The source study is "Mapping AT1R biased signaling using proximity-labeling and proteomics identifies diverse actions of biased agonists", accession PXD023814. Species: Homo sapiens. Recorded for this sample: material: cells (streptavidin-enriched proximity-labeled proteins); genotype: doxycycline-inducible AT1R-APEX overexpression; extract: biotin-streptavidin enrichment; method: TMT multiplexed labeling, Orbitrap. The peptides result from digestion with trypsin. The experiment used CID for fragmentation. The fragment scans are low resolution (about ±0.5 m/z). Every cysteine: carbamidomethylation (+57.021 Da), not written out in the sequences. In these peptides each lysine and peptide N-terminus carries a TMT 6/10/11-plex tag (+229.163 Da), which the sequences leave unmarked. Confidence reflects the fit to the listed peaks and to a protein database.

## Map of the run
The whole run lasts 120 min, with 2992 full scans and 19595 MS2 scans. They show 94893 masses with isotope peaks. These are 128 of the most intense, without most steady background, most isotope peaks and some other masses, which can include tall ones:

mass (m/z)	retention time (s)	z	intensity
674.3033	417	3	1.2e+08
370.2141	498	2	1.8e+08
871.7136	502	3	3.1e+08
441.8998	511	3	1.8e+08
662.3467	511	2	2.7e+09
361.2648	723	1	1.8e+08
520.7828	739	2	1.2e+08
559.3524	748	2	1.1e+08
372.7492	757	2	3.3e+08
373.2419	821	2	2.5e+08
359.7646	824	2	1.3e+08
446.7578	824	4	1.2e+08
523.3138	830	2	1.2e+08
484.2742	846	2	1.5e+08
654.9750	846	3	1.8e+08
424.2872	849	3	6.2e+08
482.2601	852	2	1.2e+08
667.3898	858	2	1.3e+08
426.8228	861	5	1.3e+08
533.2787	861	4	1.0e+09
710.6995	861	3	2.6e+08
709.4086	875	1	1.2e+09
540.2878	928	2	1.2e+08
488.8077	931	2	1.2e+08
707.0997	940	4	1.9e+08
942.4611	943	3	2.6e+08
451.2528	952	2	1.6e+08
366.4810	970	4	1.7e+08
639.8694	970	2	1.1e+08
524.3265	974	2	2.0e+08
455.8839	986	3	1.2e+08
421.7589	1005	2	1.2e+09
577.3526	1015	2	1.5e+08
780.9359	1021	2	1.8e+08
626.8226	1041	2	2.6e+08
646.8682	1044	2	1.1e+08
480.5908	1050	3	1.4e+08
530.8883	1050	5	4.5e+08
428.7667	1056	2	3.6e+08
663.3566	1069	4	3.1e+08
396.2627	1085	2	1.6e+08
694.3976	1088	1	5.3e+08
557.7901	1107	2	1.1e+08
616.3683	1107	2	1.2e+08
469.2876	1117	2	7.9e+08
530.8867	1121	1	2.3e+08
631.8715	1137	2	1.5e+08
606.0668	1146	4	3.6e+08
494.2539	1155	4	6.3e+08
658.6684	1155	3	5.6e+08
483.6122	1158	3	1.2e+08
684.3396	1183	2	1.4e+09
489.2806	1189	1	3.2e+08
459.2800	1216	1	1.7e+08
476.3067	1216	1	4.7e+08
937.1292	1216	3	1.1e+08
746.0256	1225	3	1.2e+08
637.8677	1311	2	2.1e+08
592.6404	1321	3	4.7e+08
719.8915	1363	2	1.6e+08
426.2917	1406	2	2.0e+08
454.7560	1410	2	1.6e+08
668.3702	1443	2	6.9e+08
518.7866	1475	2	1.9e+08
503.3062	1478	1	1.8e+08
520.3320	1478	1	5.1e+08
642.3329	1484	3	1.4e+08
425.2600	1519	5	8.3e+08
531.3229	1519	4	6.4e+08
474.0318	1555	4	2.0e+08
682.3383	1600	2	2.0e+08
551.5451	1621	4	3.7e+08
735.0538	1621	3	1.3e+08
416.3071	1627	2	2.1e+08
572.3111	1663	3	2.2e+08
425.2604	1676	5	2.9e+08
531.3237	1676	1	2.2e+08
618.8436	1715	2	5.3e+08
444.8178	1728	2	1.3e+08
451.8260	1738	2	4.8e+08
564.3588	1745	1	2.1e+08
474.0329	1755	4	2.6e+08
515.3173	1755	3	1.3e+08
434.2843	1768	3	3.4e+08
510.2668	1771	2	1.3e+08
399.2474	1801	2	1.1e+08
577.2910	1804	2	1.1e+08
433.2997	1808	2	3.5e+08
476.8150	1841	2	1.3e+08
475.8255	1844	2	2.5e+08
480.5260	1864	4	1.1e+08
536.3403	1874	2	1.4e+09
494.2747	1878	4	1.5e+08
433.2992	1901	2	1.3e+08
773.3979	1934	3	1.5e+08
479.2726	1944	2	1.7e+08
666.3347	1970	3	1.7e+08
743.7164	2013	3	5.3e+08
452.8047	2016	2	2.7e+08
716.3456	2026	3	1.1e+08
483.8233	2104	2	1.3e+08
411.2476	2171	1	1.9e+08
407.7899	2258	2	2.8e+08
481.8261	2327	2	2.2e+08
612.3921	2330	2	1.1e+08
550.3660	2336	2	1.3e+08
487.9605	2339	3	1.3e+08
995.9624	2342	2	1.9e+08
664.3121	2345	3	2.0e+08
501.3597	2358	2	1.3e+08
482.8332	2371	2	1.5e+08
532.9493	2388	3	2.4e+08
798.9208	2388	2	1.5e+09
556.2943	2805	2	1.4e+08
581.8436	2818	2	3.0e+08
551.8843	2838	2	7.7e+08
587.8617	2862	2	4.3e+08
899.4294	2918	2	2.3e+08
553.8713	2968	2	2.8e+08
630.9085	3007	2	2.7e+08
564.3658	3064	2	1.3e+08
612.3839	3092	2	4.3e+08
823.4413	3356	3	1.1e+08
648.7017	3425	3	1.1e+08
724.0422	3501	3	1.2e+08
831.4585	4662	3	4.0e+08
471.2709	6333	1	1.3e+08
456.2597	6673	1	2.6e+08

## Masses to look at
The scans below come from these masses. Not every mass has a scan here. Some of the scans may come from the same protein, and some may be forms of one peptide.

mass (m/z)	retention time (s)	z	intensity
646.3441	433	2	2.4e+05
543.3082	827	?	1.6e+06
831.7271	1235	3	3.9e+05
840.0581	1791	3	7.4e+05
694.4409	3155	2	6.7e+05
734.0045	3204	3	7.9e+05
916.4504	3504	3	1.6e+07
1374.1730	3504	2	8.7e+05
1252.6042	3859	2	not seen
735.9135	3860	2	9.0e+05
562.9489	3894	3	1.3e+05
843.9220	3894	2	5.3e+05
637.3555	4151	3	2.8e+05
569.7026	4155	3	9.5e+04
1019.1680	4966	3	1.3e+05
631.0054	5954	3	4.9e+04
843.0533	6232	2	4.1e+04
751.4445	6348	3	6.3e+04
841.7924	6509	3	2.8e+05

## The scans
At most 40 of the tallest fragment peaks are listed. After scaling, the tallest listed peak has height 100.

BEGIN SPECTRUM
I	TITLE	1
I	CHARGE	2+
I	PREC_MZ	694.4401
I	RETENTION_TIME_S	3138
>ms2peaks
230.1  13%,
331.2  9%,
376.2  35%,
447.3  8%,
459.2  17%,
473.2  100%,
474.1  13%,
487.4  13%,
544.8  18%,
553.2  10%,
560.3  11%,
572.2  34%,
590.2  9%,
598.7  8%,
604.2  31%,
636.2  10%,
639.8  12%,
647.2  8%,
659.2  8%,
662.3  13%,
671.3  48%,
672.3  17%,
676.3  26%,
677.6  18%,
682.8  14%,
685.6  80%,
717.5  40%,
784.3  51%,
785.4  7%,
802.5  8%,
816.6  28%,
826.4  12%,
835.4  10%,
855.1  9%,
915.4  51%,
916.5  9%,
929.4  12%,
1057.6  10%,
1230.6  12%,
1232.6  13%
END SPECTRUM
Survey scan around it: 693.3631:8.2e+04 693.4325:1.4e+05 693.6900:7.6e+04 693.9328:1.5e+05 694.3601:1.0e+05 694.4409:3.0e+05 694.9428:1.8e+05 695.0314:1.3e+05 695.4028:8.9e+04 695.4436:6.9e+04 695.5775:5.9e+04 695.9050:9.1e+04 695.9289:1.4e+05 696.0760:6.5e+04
First choice: TQLVLMPK
Conf.: 99%
Marked peaks: b1 331.2 | y1 376.2 | b2 459.2 | y2 473.2 | y2 isotope 474.1 | b3 572.2 | y3 604.2 | b4 671.3 | b4 isotope 672.3 | parent-H2O^2+ 685.6 | y4 717.5 | b5 784.3 | b5 isotope 785.4 | y5 816.6 | b6 915.4 | b6 isotope 916.5 | y6 929.4 | y7 1057.6

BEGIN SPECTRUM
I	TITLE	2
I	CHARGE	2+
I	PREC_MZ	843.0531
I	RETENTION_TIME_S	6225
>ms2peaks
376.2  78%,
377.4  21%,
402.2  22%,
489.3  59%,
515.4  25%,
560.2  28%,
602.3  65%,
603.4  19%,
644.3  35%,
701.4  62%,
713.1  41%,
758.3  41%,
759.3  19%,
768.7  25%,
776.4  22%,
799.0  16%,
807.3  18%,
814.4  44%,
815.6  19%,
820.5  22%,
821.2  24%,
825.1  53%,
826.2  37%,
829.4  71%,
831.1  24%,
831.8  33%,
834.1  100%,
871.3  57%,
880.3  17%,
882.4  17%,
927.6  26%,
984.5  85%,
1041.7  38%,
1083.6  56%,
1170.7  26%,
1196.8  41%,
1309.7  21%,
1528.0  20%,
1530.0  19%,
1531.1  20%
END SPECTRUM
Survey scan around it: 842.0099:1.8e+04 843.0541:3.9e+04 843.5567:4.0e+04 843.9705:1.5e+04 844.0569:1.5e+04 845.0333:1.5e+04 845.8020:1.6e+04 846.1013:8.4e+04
First choice: TALENLIVLLK
Conf.: 99%
Marked peaks: y1 376.2 | y1 isotope 377.4 | b2 402.2 | y2 489.3 | b3 515.4 | y3 602.3 | y3 isotope 603.4 | b4 644.3 | y4 701.4 | b5 758.3 | b5 isotope 759.3 | y5 814.4 | y5 isotope 815.6 | parent-H2O^2+ 834.1 | b6 871.3 | y6 927.6 | b7 984.5 | y7 1041.7 | b8 1083.6 | y8 1170.7 | b10 1309.7

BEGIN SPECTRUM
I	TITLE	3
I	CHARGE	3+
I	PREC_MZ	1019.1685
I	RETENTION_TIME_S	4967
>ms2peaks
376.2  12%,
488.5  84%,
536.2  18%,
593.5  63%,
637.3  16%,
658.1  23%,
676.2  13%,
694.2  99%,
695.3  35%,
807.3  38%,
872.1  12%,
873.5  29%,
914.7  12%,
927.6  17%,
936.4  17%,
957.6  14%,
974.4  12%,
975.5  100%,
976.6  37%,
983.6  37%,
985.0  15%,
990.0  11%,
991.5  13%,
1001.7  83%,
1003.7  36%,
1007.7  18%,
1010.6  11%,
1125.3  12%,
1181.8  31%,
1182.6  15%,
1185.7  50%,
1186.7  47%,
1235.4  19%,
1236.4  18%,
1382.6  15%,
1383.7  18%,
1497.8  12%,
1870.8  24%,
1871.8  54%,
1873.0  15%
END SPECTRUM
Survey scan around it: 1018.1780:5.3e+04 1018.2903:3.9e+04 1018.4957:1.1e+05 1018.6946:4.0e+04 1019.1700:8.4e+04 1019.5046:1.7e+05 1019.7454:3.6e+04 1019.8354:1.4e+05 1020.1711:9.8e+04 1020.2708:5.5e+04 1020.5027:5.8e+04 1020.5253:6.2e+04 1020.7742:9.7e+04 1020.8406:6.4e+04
First choice: VLATDFDDEFDDEEPLPAIGTCK
Conf.: 99%
Marked peaks: y1 376.2 | y7^2+ 488.5 | y2 536.2 | y9^2+ 593.5 | y3 637.3 | y10^2+ 658.1 | y4-H2O 676.2 | y4 694.2 | y4 isotope 695.3 | y5 807.3 | y7-H2O 957.6 | y7 or y15^2+ 975.5 | b7 991.5 | b18^2+ 1125.3 | b19^2+ 1181.8 | y9 1185.7 | y9 isotope 1186.7 | b9 1235.4 | b9 isotope 1236.4 | b10 1382.6 | b11 1497.8 | b14 1870.8

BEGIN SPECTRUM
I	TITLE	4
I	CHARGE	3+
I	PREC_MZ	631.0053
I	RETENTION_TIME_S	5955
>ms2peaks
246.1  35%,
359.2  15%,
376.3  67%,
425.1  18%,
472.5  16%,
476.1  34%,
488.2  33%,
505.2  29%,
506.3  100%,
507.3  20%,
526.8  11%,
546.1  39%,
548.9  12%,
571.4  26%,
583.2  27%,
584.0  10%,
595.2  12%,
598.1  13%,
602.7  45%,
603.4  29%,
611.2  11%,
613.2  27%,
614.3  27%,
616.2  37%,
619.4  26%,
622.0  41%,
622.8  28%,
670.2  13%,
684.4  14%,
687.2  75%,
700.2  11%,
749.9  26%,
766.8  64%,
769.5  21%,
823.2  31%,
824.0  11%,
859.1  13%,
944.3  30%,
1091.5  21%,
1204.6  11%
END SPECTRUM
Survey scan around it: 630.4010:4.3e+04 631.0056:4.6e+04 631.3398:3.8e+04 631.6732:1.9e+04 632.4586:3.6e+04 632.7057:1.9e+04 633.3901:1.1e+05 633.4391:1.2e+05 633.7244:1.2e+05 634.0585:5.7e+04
First choice: LEDEIDFLAQELAR
Conf.: 99%
Marked peaks: y2 246.1 | y3 359.2 | y4 488.2 | b7^2+ 546.1 | b8^2+ 602.7 | y5 616.2 | y6-NH3 670.2 | y6 687.2 | b11^2+ 766.8 | b12^2+ 823.2 | b13^2+ 859.1 | b6 944.3 | b7 1091.5 | b8 1204.6

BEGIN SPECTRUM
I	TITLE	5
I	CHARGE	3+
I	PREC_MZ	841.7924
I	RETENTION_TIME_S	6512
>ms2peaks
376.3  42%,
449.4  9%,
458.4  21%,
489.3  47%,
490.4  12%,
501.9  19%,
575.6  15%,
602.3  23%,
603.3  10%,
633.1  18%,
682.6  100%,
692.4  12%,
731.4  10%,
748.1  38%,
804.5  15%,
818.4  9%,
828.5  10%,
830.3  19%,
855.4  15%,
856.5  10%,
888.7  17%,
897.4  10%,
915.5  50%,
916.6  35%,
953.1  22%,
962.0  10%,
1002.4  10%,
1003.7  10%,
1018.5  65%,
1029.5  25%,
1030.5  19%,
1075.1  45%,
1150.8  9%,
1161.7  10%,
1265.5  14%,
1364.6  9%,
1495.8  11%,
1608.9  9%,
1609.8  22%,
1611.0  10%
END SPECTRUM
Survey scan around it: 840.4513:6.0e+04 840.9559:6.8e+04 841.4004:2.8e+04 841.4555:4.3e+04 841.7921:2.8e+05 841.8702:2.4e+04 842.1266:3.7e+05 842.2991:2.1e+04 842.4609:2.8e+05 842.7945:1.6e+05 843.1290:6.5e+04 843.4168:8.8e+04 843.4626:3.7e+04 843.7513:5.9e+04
First choice: YLSVYFFDVMNPSEILK
Conf.: 99%
Marked peaks: y1 376.3 | y6^2+ 458.4 | y2 489.3 | y2 isotope 490.4 | b6^2+ 501.9 | y3 602.3 | y3 isotope 603.3 | b8^2+ 633.1 | b9^2+ 682.6 | b4 692.4 | y4 731.4 | b10^2+ 748.1 | y5 818.4 | b5 855.4 | b5 isotope 856.5 | b13^2+ 897.4 | y6 915.5 | b6 1002.4 | b15^2+ 1018.5 | y7 1029.5 | y7 isotope 1030.5 | b11 1608.9

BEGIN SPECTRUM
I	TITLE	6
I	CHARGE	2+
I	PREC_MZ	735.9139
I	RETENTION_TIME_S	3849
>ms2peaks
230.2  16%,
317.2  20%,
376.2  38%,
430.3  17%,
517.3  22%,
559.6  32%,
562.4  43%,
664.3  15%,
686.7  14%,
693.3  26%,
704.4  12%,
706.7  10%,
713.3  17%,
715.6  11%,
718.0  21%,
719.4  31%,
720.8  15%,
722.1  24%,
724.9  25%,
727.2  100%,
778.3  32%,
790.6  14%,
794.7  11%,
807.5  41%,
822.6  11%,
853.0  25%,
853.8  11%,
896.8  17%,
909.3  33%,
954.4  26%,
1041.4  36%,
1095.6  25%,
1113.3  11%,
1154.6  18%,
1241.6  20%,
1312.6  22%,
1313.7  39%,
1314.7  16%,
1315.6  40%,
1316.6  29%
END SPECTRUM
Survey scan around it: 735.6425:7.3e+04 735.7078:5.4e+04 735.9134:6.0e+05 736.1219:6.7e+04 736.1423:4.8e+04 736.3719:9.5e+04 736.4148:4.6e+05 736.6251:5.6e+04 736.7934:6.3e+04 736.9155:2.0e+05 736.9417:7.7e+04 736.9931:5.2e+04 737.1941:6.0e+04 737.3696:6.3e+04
First choice: SLSFNMWK
Conf.: 99%
Marked peaks: b1 317.2 | y1 376.2 | b2 430.3 | b3 517.3 | y2 562.4 | b4 664.3 | y3 693.3 | parent-H2O^2+ 727.2 | b5 778.3 | y4 807.5 | b6 909.3 | y5 954.4 | y6 1041.4 | b7 1095.6 | y7 1154.6

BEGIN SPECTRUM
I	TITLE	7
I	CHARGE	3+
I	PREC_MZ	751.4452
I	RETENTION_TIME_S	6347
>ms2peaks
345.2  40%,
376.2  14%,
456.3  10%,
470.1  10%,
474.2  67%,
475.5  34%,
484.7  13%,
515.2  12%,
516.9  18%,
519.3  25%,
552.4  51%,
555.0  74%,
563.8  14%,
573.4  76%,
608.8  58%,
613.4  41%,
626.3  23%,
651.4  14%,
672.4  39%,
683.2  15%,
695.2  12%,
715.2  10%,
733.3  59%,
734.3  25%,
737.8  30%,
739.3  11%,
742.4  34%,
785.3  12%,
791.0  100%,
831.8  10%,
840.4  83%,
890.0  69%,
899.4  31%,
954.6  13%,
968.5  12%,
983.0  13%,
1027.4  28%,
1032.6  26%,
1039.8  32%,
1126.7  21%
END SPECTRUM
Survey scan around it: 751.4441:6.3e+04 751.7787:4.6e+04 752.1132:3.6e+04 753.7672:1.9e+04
First choice: ALTPAATLSAVQNLVVEGLR
Conf.: 99%
Marked peaks: y3 345.2 | y4-H2O 456.3 | y4 474.2 | b3 515.2 | b10-H2O^2+ or y10-H2O^2+ 555.0 | y10^2+ or b10^2+ 563.8 | y5 573.4 | b11^2+ 613.4 | y6 672.4 | b5 683.2 | y7 or y15^2+ 785.3 | b14^2+ 791.0 | b15^2+ 840.4 | b16^2+ 890.0 | y8 899.4 | b17^2+ 954.6 | b8 968.5 | b18^2+ 983.0 | y9 1027.4 | b19^2+ 1039.8 | y10 or b10 1126.7

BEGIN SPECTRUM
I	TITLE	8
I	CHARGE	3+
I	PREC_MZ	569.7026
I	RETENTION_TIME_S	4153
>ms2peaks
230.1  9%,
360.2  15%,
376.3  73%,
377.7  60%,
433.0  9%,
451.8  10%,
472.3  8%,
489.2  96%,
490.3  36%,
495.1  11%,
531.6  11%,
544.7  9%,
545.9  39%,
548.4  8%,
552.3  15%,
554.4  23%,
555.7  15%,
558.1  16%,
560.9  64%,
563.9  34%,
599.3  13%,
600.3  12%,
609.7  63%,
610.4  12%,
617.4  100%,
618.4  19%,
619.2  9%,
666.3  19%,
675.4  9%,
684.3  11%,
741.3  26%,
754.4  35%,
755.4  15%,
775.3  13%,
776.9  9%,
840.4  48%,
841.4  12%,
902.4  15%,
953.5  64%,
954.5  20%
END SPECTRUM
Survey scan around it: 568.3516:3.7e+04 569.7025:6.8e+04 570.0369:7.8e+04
First choice: EIVIGVLHQLK
Conf.: 99%
Marked peaks: y1 376.3 | y4^2+ 377.7 | b2 or y2-NH3 472.3 | y2 489.2 | y2 isotope 490.3 | b8^2+ 545.9 | parent-H2O^3+ 563.9 | y3-H2O 599.3 | b9^2+ 609.7 | y3 617.4 | b10^2+ or b4-H2O 666.3 | y10^2+ 675.4 | b4 684.3 | b5 741.3 | y4 754.4 | y4 isotope 755.4 | b6 840.4 | b6 isotope 841.4 | b7 953.5 | b7 isotope 954.5

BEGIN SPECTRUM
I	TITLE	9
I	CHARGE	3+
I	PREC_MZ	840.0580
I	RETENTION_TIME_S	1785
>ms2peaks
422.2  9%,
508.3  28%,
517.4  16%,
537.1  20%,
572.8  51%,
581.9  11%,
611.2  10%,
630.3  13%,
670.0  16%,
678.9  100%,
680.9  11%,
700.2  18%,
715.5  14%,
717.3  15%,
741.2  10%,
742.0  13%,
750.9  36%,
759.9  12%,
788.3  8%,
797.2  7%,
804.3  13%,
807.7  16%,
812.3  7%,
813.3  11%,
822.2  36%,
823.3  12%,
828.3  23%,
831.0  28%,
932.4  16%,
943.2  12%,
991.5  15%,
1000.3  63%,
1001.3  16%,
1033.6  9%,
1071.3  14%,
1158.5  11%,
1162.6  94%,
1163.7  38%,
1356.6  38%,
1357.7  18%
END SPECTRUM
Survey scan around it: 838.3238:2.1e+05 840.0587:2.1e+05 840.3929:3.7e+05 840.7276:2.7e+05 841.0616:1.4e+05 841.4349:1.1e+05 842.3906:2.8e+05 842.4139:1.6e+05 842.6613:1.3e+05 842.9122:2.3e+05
First choice: LSSLSSQTEPTSAGDQYDCSR
Conf.: 99%
Marked peaks: y3 422.2 | b3 or b8^2+ 517.4 | y4 537.1 | b9^2+ 581.9 | y12^2+ 678.9 | b11^2+ 680.9 | y5 700.2 | b12-H2O^2+ 715.5 | b5 717.3 | b13-H2O^2+ 750.9 | b13^2+ 759.9 | b14^2+ 788.3 | b6 804.3 | y6 828.3 | b7 932.4 | y7 943.2 | b17^2+ 991.5 | y8 1000.3 | b8 1033.6 | y9 1071.3 | y10 1158.5 | b9 1162.6 | b9 isotope 1163.7 | y12 1356.6 | y12 isotope 1357.7

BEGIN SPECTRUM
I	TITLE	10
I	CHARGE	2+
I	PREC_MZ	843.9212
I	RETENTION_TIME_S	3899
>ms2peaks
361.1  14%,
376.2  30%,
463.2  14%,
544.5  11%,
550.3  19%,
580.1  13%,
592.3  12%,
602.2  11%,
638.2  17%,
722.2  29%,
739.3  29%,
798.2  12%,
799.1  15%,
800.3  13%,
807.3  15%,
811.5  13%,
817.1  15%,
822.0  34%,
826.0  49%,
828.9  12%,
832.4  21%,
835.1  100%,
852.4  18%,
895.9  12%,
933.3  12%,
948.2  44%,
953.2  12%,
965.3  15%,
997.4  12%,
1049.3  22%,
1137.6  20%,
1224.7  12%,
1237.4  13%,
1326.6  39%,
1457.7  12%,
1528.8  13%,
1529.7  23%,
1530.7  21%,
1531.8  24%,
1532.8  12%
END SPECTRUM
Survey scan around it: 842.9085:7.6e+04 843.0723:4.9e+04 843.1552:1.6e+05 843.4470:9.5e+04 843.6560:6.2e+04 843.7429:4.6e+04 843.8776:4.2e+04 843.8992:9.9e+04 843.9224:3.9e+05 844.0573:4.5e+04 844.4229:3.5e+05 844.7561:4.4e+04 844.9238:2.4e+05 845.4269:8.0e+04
First choice: MSCNLITGMFQR
Conf.: 99%
Marked peaks: b1 361.1 | a3 580.1 | y5 638.2 | b4 722.2 | y6 739.3 | a5 807.3 | b5-H2O 817.1 | parent-H2O^2+ 835.1 | y7 852.4 | b6 948.2 | y8 965.3 | b7 1049.3 | b9 1237.4 | y11 1326.6

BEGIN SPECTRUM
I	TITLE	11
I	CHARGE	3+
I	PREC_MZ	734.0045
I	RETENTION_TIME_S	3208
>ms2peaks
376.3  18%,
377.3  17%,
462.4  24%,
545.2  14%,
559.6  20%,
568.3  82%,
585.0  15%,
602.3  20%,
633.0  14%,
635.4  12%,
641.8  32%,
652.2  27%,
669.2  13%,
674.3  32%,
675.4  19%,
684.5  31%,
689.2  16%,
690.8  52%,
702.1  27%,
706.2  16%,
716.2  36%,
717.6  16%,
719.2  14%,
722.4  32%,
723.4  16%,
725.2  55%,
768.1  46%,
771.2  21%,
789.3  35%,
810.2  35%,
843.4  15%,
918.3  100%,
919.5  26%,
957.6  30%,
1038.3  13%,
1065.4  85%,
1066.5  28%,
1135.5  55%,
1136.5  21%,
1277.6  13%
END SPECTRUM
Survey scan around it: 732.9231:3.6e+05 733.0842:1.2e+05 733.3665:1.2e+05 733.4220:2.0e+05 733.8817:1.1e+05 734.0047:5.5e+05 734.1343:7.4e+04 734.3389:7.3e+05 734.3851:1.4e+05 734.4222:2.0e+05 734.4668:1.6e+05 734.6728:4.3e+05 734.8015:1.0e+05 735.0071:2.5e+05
First choice: FPAEDEFPDLSAHNNHM
Conf.: 99%
Marked peaks: y8^2+ 462.4 | b3 545.2 | y10^2+ 568.3 | y11^2+ 641.8 | y5 652.2 | b4 674.3 | b4 isotope 675.4 | b16^3+ 684.5 | y12^2+ 706.2 | b5 789.3 | y7 810.2 | b13^2+ 843.4 | b6 918.3 | b6 isotope 919.5 | b15^2+ 957.6 | y9 1038.3 | b7 1065.4 | b7 isotope 1066.5 | y10 1135.5 | y10 isotope 1136.5 | b9 1277.6

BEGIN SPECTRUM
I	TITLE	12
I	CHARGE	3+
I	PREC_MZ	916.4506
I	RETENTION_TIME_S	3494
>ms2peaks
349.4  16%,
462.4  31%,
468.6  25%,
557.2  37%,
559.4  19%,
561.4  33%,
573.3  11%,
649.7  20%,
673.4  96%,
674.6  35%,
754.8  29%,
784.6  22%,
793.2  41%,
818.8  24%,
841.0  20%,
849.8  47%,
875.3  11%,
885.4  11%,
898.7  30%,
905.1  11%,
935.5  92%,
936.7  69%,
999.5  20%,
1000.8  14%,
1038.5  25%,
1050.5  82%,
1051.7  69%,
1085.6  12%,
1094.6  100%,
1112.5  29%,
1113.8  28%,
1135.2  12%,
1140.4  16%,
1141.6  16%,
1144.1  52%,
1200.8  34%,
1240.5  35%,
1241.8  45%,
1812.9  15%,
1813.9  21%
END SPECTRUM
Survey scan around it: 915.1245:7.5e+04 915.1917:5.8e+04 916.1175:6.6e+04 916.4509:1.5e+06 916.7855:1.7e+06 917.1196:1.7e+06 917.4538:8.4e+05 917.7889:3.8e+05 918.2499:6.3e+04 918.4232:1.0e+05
First choice: TDLNPDNLQGGDDLDPNYVLSSR
Conf.: 99%
Marked peaks: y4 462.4 | y8^2+ 468.6 | b3 559.4 | y5 561.4 | b4 673.4 | b4 isotope 674.6 | y14^2+ 754.8 | b13^2+ 793.2 | y15^2+ 818.8 | b14^2+ 849.8 | y16^2+ 875.3 | b6 885.4 | y8 935.5 | y8 isotope 936.7 | b7 999.5 | y19^2+ 1038.5 | y9 1050.5 | y9 isotope 1051.7 | b8 1112.5 | b9 1240.5 | b15 1812.9

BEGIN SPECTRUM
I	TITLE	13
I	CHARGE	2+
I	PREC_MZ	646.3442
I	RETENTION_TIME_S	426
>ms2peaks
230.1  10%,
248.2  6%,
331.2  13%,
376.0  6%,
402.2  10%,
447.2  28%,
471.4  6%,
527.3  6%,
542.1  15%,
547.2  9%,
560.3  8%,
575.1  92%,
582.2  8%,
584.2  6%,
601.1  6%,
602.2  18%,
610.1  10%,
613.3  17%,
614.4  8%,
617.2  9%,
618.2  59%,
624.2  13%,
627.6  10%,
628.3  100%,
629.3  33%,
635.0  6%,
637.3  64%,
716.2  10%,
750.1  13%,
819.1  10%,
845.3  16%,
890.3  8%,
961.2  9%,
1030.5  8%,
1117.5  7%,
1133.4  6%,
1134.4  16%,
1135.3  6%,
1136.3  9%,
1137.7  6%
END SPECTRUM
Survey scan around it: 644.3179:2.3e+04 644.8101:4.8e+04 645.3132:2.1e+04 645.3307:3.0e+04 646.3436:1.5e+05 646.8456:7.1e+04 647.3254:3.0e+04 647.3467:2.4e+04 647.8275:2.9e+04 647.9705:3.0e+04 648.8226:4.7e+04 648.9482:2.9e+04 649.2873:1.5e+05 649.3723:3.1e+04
First choice: TAASGVEANSR
Conf.: 99%
Marked peaks: b1 331.2 | y3 376.0 | b2 402.2 | y4 447.2 | b4-H2O 542.1 | b4 560.3 | b5 617.2 | parent-H2O^2+ 637.3 | b6 716.2 | y8 819.1 | b7 845.3 | y9 890.3 | y10 961.2 | b9 1030.5 | b10 1117.5

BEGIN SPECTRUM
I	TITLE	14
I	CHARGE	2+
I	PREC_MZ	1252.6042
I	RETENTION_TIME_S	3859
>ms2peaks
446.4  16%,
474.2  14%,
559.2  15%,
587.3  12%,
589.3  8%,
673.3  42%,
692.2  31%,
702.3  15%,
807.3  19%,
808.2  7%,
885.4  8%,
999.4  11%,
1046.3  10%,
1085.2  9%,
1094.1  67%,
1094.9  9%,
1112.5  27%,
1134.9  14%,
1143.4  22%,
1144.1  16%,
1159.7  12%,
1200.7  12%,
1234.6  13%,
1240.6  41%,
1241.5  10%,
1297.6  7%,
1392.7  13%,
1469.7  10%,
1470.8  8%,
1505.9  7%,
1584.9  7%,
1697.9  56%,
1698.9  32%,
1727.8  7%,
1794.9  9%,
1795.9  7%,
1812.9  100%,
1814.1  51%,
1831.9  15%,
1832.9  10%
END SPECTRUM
Relative to scan 12, the neutral mass is about 243.14 Da lighter. The peaks in common include that scan's b3, b4, b6, b7, b8, b9 and b15. Shifted by that mass: that scan's y8 to 692.2 (y6 here), y9 to 807.3 (y7 here).
First choice: TDLNPDNLQGGDDLDPNYVLS
Conf.: 99%
Marked peaks: b2 446.4 | b3 559.2 | b4 673.3 | y6 692.2 | y7 807.3 | y7 isotope 808.2 | b6 885.4 | b7 999.4 | b8 1112.5 | b9 1240.6 | b9 isotope 1241.5 | b10 1297.6 | y13 1392.7 | b12 1469.7 | b12 isotope 1470.8 | y14 1505.9 | b13 1584.9 | b14 1697.9 | b14 isotope 1698.9 | b15-H2O 1794.9 | b15-H2O isotope 1795.9 | b15 1812.9 | b15 isotope 1814.1 | y17 1831.9 | y17 isotope 1832.9

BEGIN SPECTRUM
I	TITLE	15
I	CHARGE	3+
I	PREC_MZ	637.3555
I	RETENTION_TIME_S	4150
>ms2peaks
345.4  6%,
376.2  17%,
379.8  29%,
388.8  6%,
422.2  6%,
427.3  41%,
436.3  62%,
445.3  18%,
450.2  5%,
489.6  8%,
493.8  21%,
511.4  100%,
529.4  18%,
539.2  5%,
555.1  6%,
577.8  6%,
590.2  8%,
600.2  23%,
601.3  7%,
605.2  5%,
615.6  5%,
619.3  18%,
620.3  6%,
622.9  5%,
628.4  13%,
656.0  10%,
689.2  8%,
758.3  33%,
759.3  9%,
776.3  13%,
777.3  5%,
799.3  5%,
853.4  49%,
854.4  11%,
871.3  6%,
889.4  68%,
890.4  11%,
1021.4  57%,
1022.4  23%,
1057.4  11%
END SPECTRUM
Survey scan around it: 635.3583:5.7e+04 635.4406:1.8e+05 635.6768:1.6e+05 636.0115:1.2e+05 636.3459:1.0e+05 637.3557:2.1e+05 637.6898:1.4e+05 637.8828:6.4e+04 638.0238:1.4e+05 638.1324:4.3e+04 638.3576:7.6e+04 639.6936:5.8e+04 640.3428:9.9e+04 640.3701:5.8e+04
First choice: TMAGVSLPAPGVPAWAR
Conf.: 90%
Marked peaks: y8^2+ 427.3 | b7^2+ 445.3 | b8^2+ 493.8 | y10^2+ 511.4 | b9^2+ 529.4 | b10^2+ 577.8 | b4 590.2 | y5 600.2 | y5 isotope 601.3 | b12^2+ 656.0 | b5 or y14^2+ 689.2 | b6-H2O 758.3 | b6-H2O isotope 759.3 | b6 776.3 | b6 isotope 777.3 | y8 853.4 | y8 isotope 854.4 | b7-H2O 871.3 | b7 889.4 | b7 isotope 890.4 | y10 1021.4 | y10 isotope 1022.4 | b9 1057.4

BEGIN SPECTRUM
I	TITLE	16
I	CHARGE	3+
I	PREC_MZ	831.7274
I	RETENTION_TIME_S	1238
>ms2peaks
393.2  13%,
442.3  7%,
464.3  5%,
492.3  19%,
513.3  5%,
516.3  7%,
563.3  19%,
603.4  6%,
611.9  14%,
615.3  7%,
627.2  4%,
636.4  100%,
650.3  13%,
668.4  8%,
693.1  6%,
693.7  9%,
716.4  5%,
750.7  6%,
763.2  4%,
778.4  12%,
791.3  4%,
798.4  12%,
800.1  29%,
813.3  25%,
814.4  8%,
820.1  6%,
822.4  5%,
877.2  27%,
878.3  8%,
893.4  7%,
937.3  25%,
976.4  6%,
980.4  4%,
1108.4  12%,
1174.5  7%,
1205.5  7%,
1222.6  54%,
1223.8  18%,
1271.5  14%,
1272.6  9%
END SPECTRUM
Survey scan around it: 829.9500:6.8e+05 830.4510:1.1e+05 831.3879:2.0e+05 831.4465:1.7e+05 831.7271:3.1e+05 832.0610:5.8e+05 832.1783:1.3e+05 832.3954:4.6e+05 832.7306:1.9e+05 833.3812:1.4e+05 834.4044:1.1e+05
First choice: QSGLYDSQNPPTVNNCAQDR
Conf.: 99%
Marked peaks: b9^2+ 611.9 | b4 615.3 | y11-H2O^2+ 627.2 | y11^2+ 636.4 | y12^2+ 693.7 | y6 763.2 | b5 778.4 | b13-H2O^2+ 800.1 | y7 877.2 | y7 isotope 878.3 | b6 893.4 | y8 976.4 | b7 980.4 | b8 1108.4 | y10 1174.5 | b9-NH3 1205.5 | b9 1222.6 | y11 1271.5 | y11 isotope 1272.6

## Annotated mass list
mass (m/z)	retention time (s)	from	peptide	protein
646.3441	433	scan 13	TAASGVEANSR	PDLIM1
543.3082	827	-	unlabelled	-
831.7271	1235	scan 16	QSGLYDSQNPPTVNNCAQDR	FNBP1
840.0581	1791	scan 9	LSSLSSQTEPTSAGDQYDCSR	KIAA1671
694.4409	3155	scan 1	TQLVLMPK	SCARB1
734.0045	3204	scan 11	FPAEDEFPDLSAHNNHM	CKB
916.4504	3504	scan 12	TDLNPDNLQGGDDLDPNYVLSSR	CKB
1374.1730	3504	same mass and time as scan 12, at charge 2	TDLNPDNLQGGDDLDPNYVLSSR	CKB
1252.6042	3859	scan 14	TDLNPDNLQGGDDLDPNYVLS	CKB
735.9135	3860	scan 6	SLSFNMWK	SCARB1
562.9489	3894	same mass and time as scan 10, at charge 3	MSCNLITGMFQR	EEF1G
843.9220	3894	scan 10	MSCNLITGMFQR	EEF1G
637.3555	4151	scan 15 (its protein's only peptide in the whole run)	TMAGVSLPAPGVPAWAR	MEA1 (rests on one peptide)
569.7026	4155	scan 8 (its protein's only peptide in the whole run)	EIVIGVLHQLK	MLX (rests on one peptide)
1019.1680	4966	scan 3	VLATDFDDEFDDEEPLPAIGTCK	FNBP1
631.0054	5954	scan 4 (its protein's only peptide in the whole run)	LEDEIDFLAQELAR	NPDC1 (rests on one peptide)
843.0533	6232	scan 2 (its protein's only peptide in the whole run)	TALENLIVLLK	HECTD1 (rests on one peptide)
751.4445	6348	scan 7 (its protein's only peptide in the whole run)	ALTPAATLSAVQNLVVEGLR	STAMBPL1 (rests on one peptide)
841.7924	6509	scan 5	YLSVYFFDVMNPSEILK	SCARB1

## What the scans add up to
- Scans 1, 5 and 6: 3 peptides of Scavenger receptor class B member 1 (SCARB1, Q8WTV0). These scans cover residues 50-57, 64-80 and 432-439 of its 552 residues.
- Scans 3 and 16: 2 peptides of Formin-binding protein 1 (FNBP1, Q96RU3). These scans cover residues 496-515 and 534-556 of its 617 residues.
- Scans 11, 12 and 14: 3 peptides of Creatine kinase B-type (CKB, P12277). These scans cover residues 14-30 and 108-130 of its 381 residues.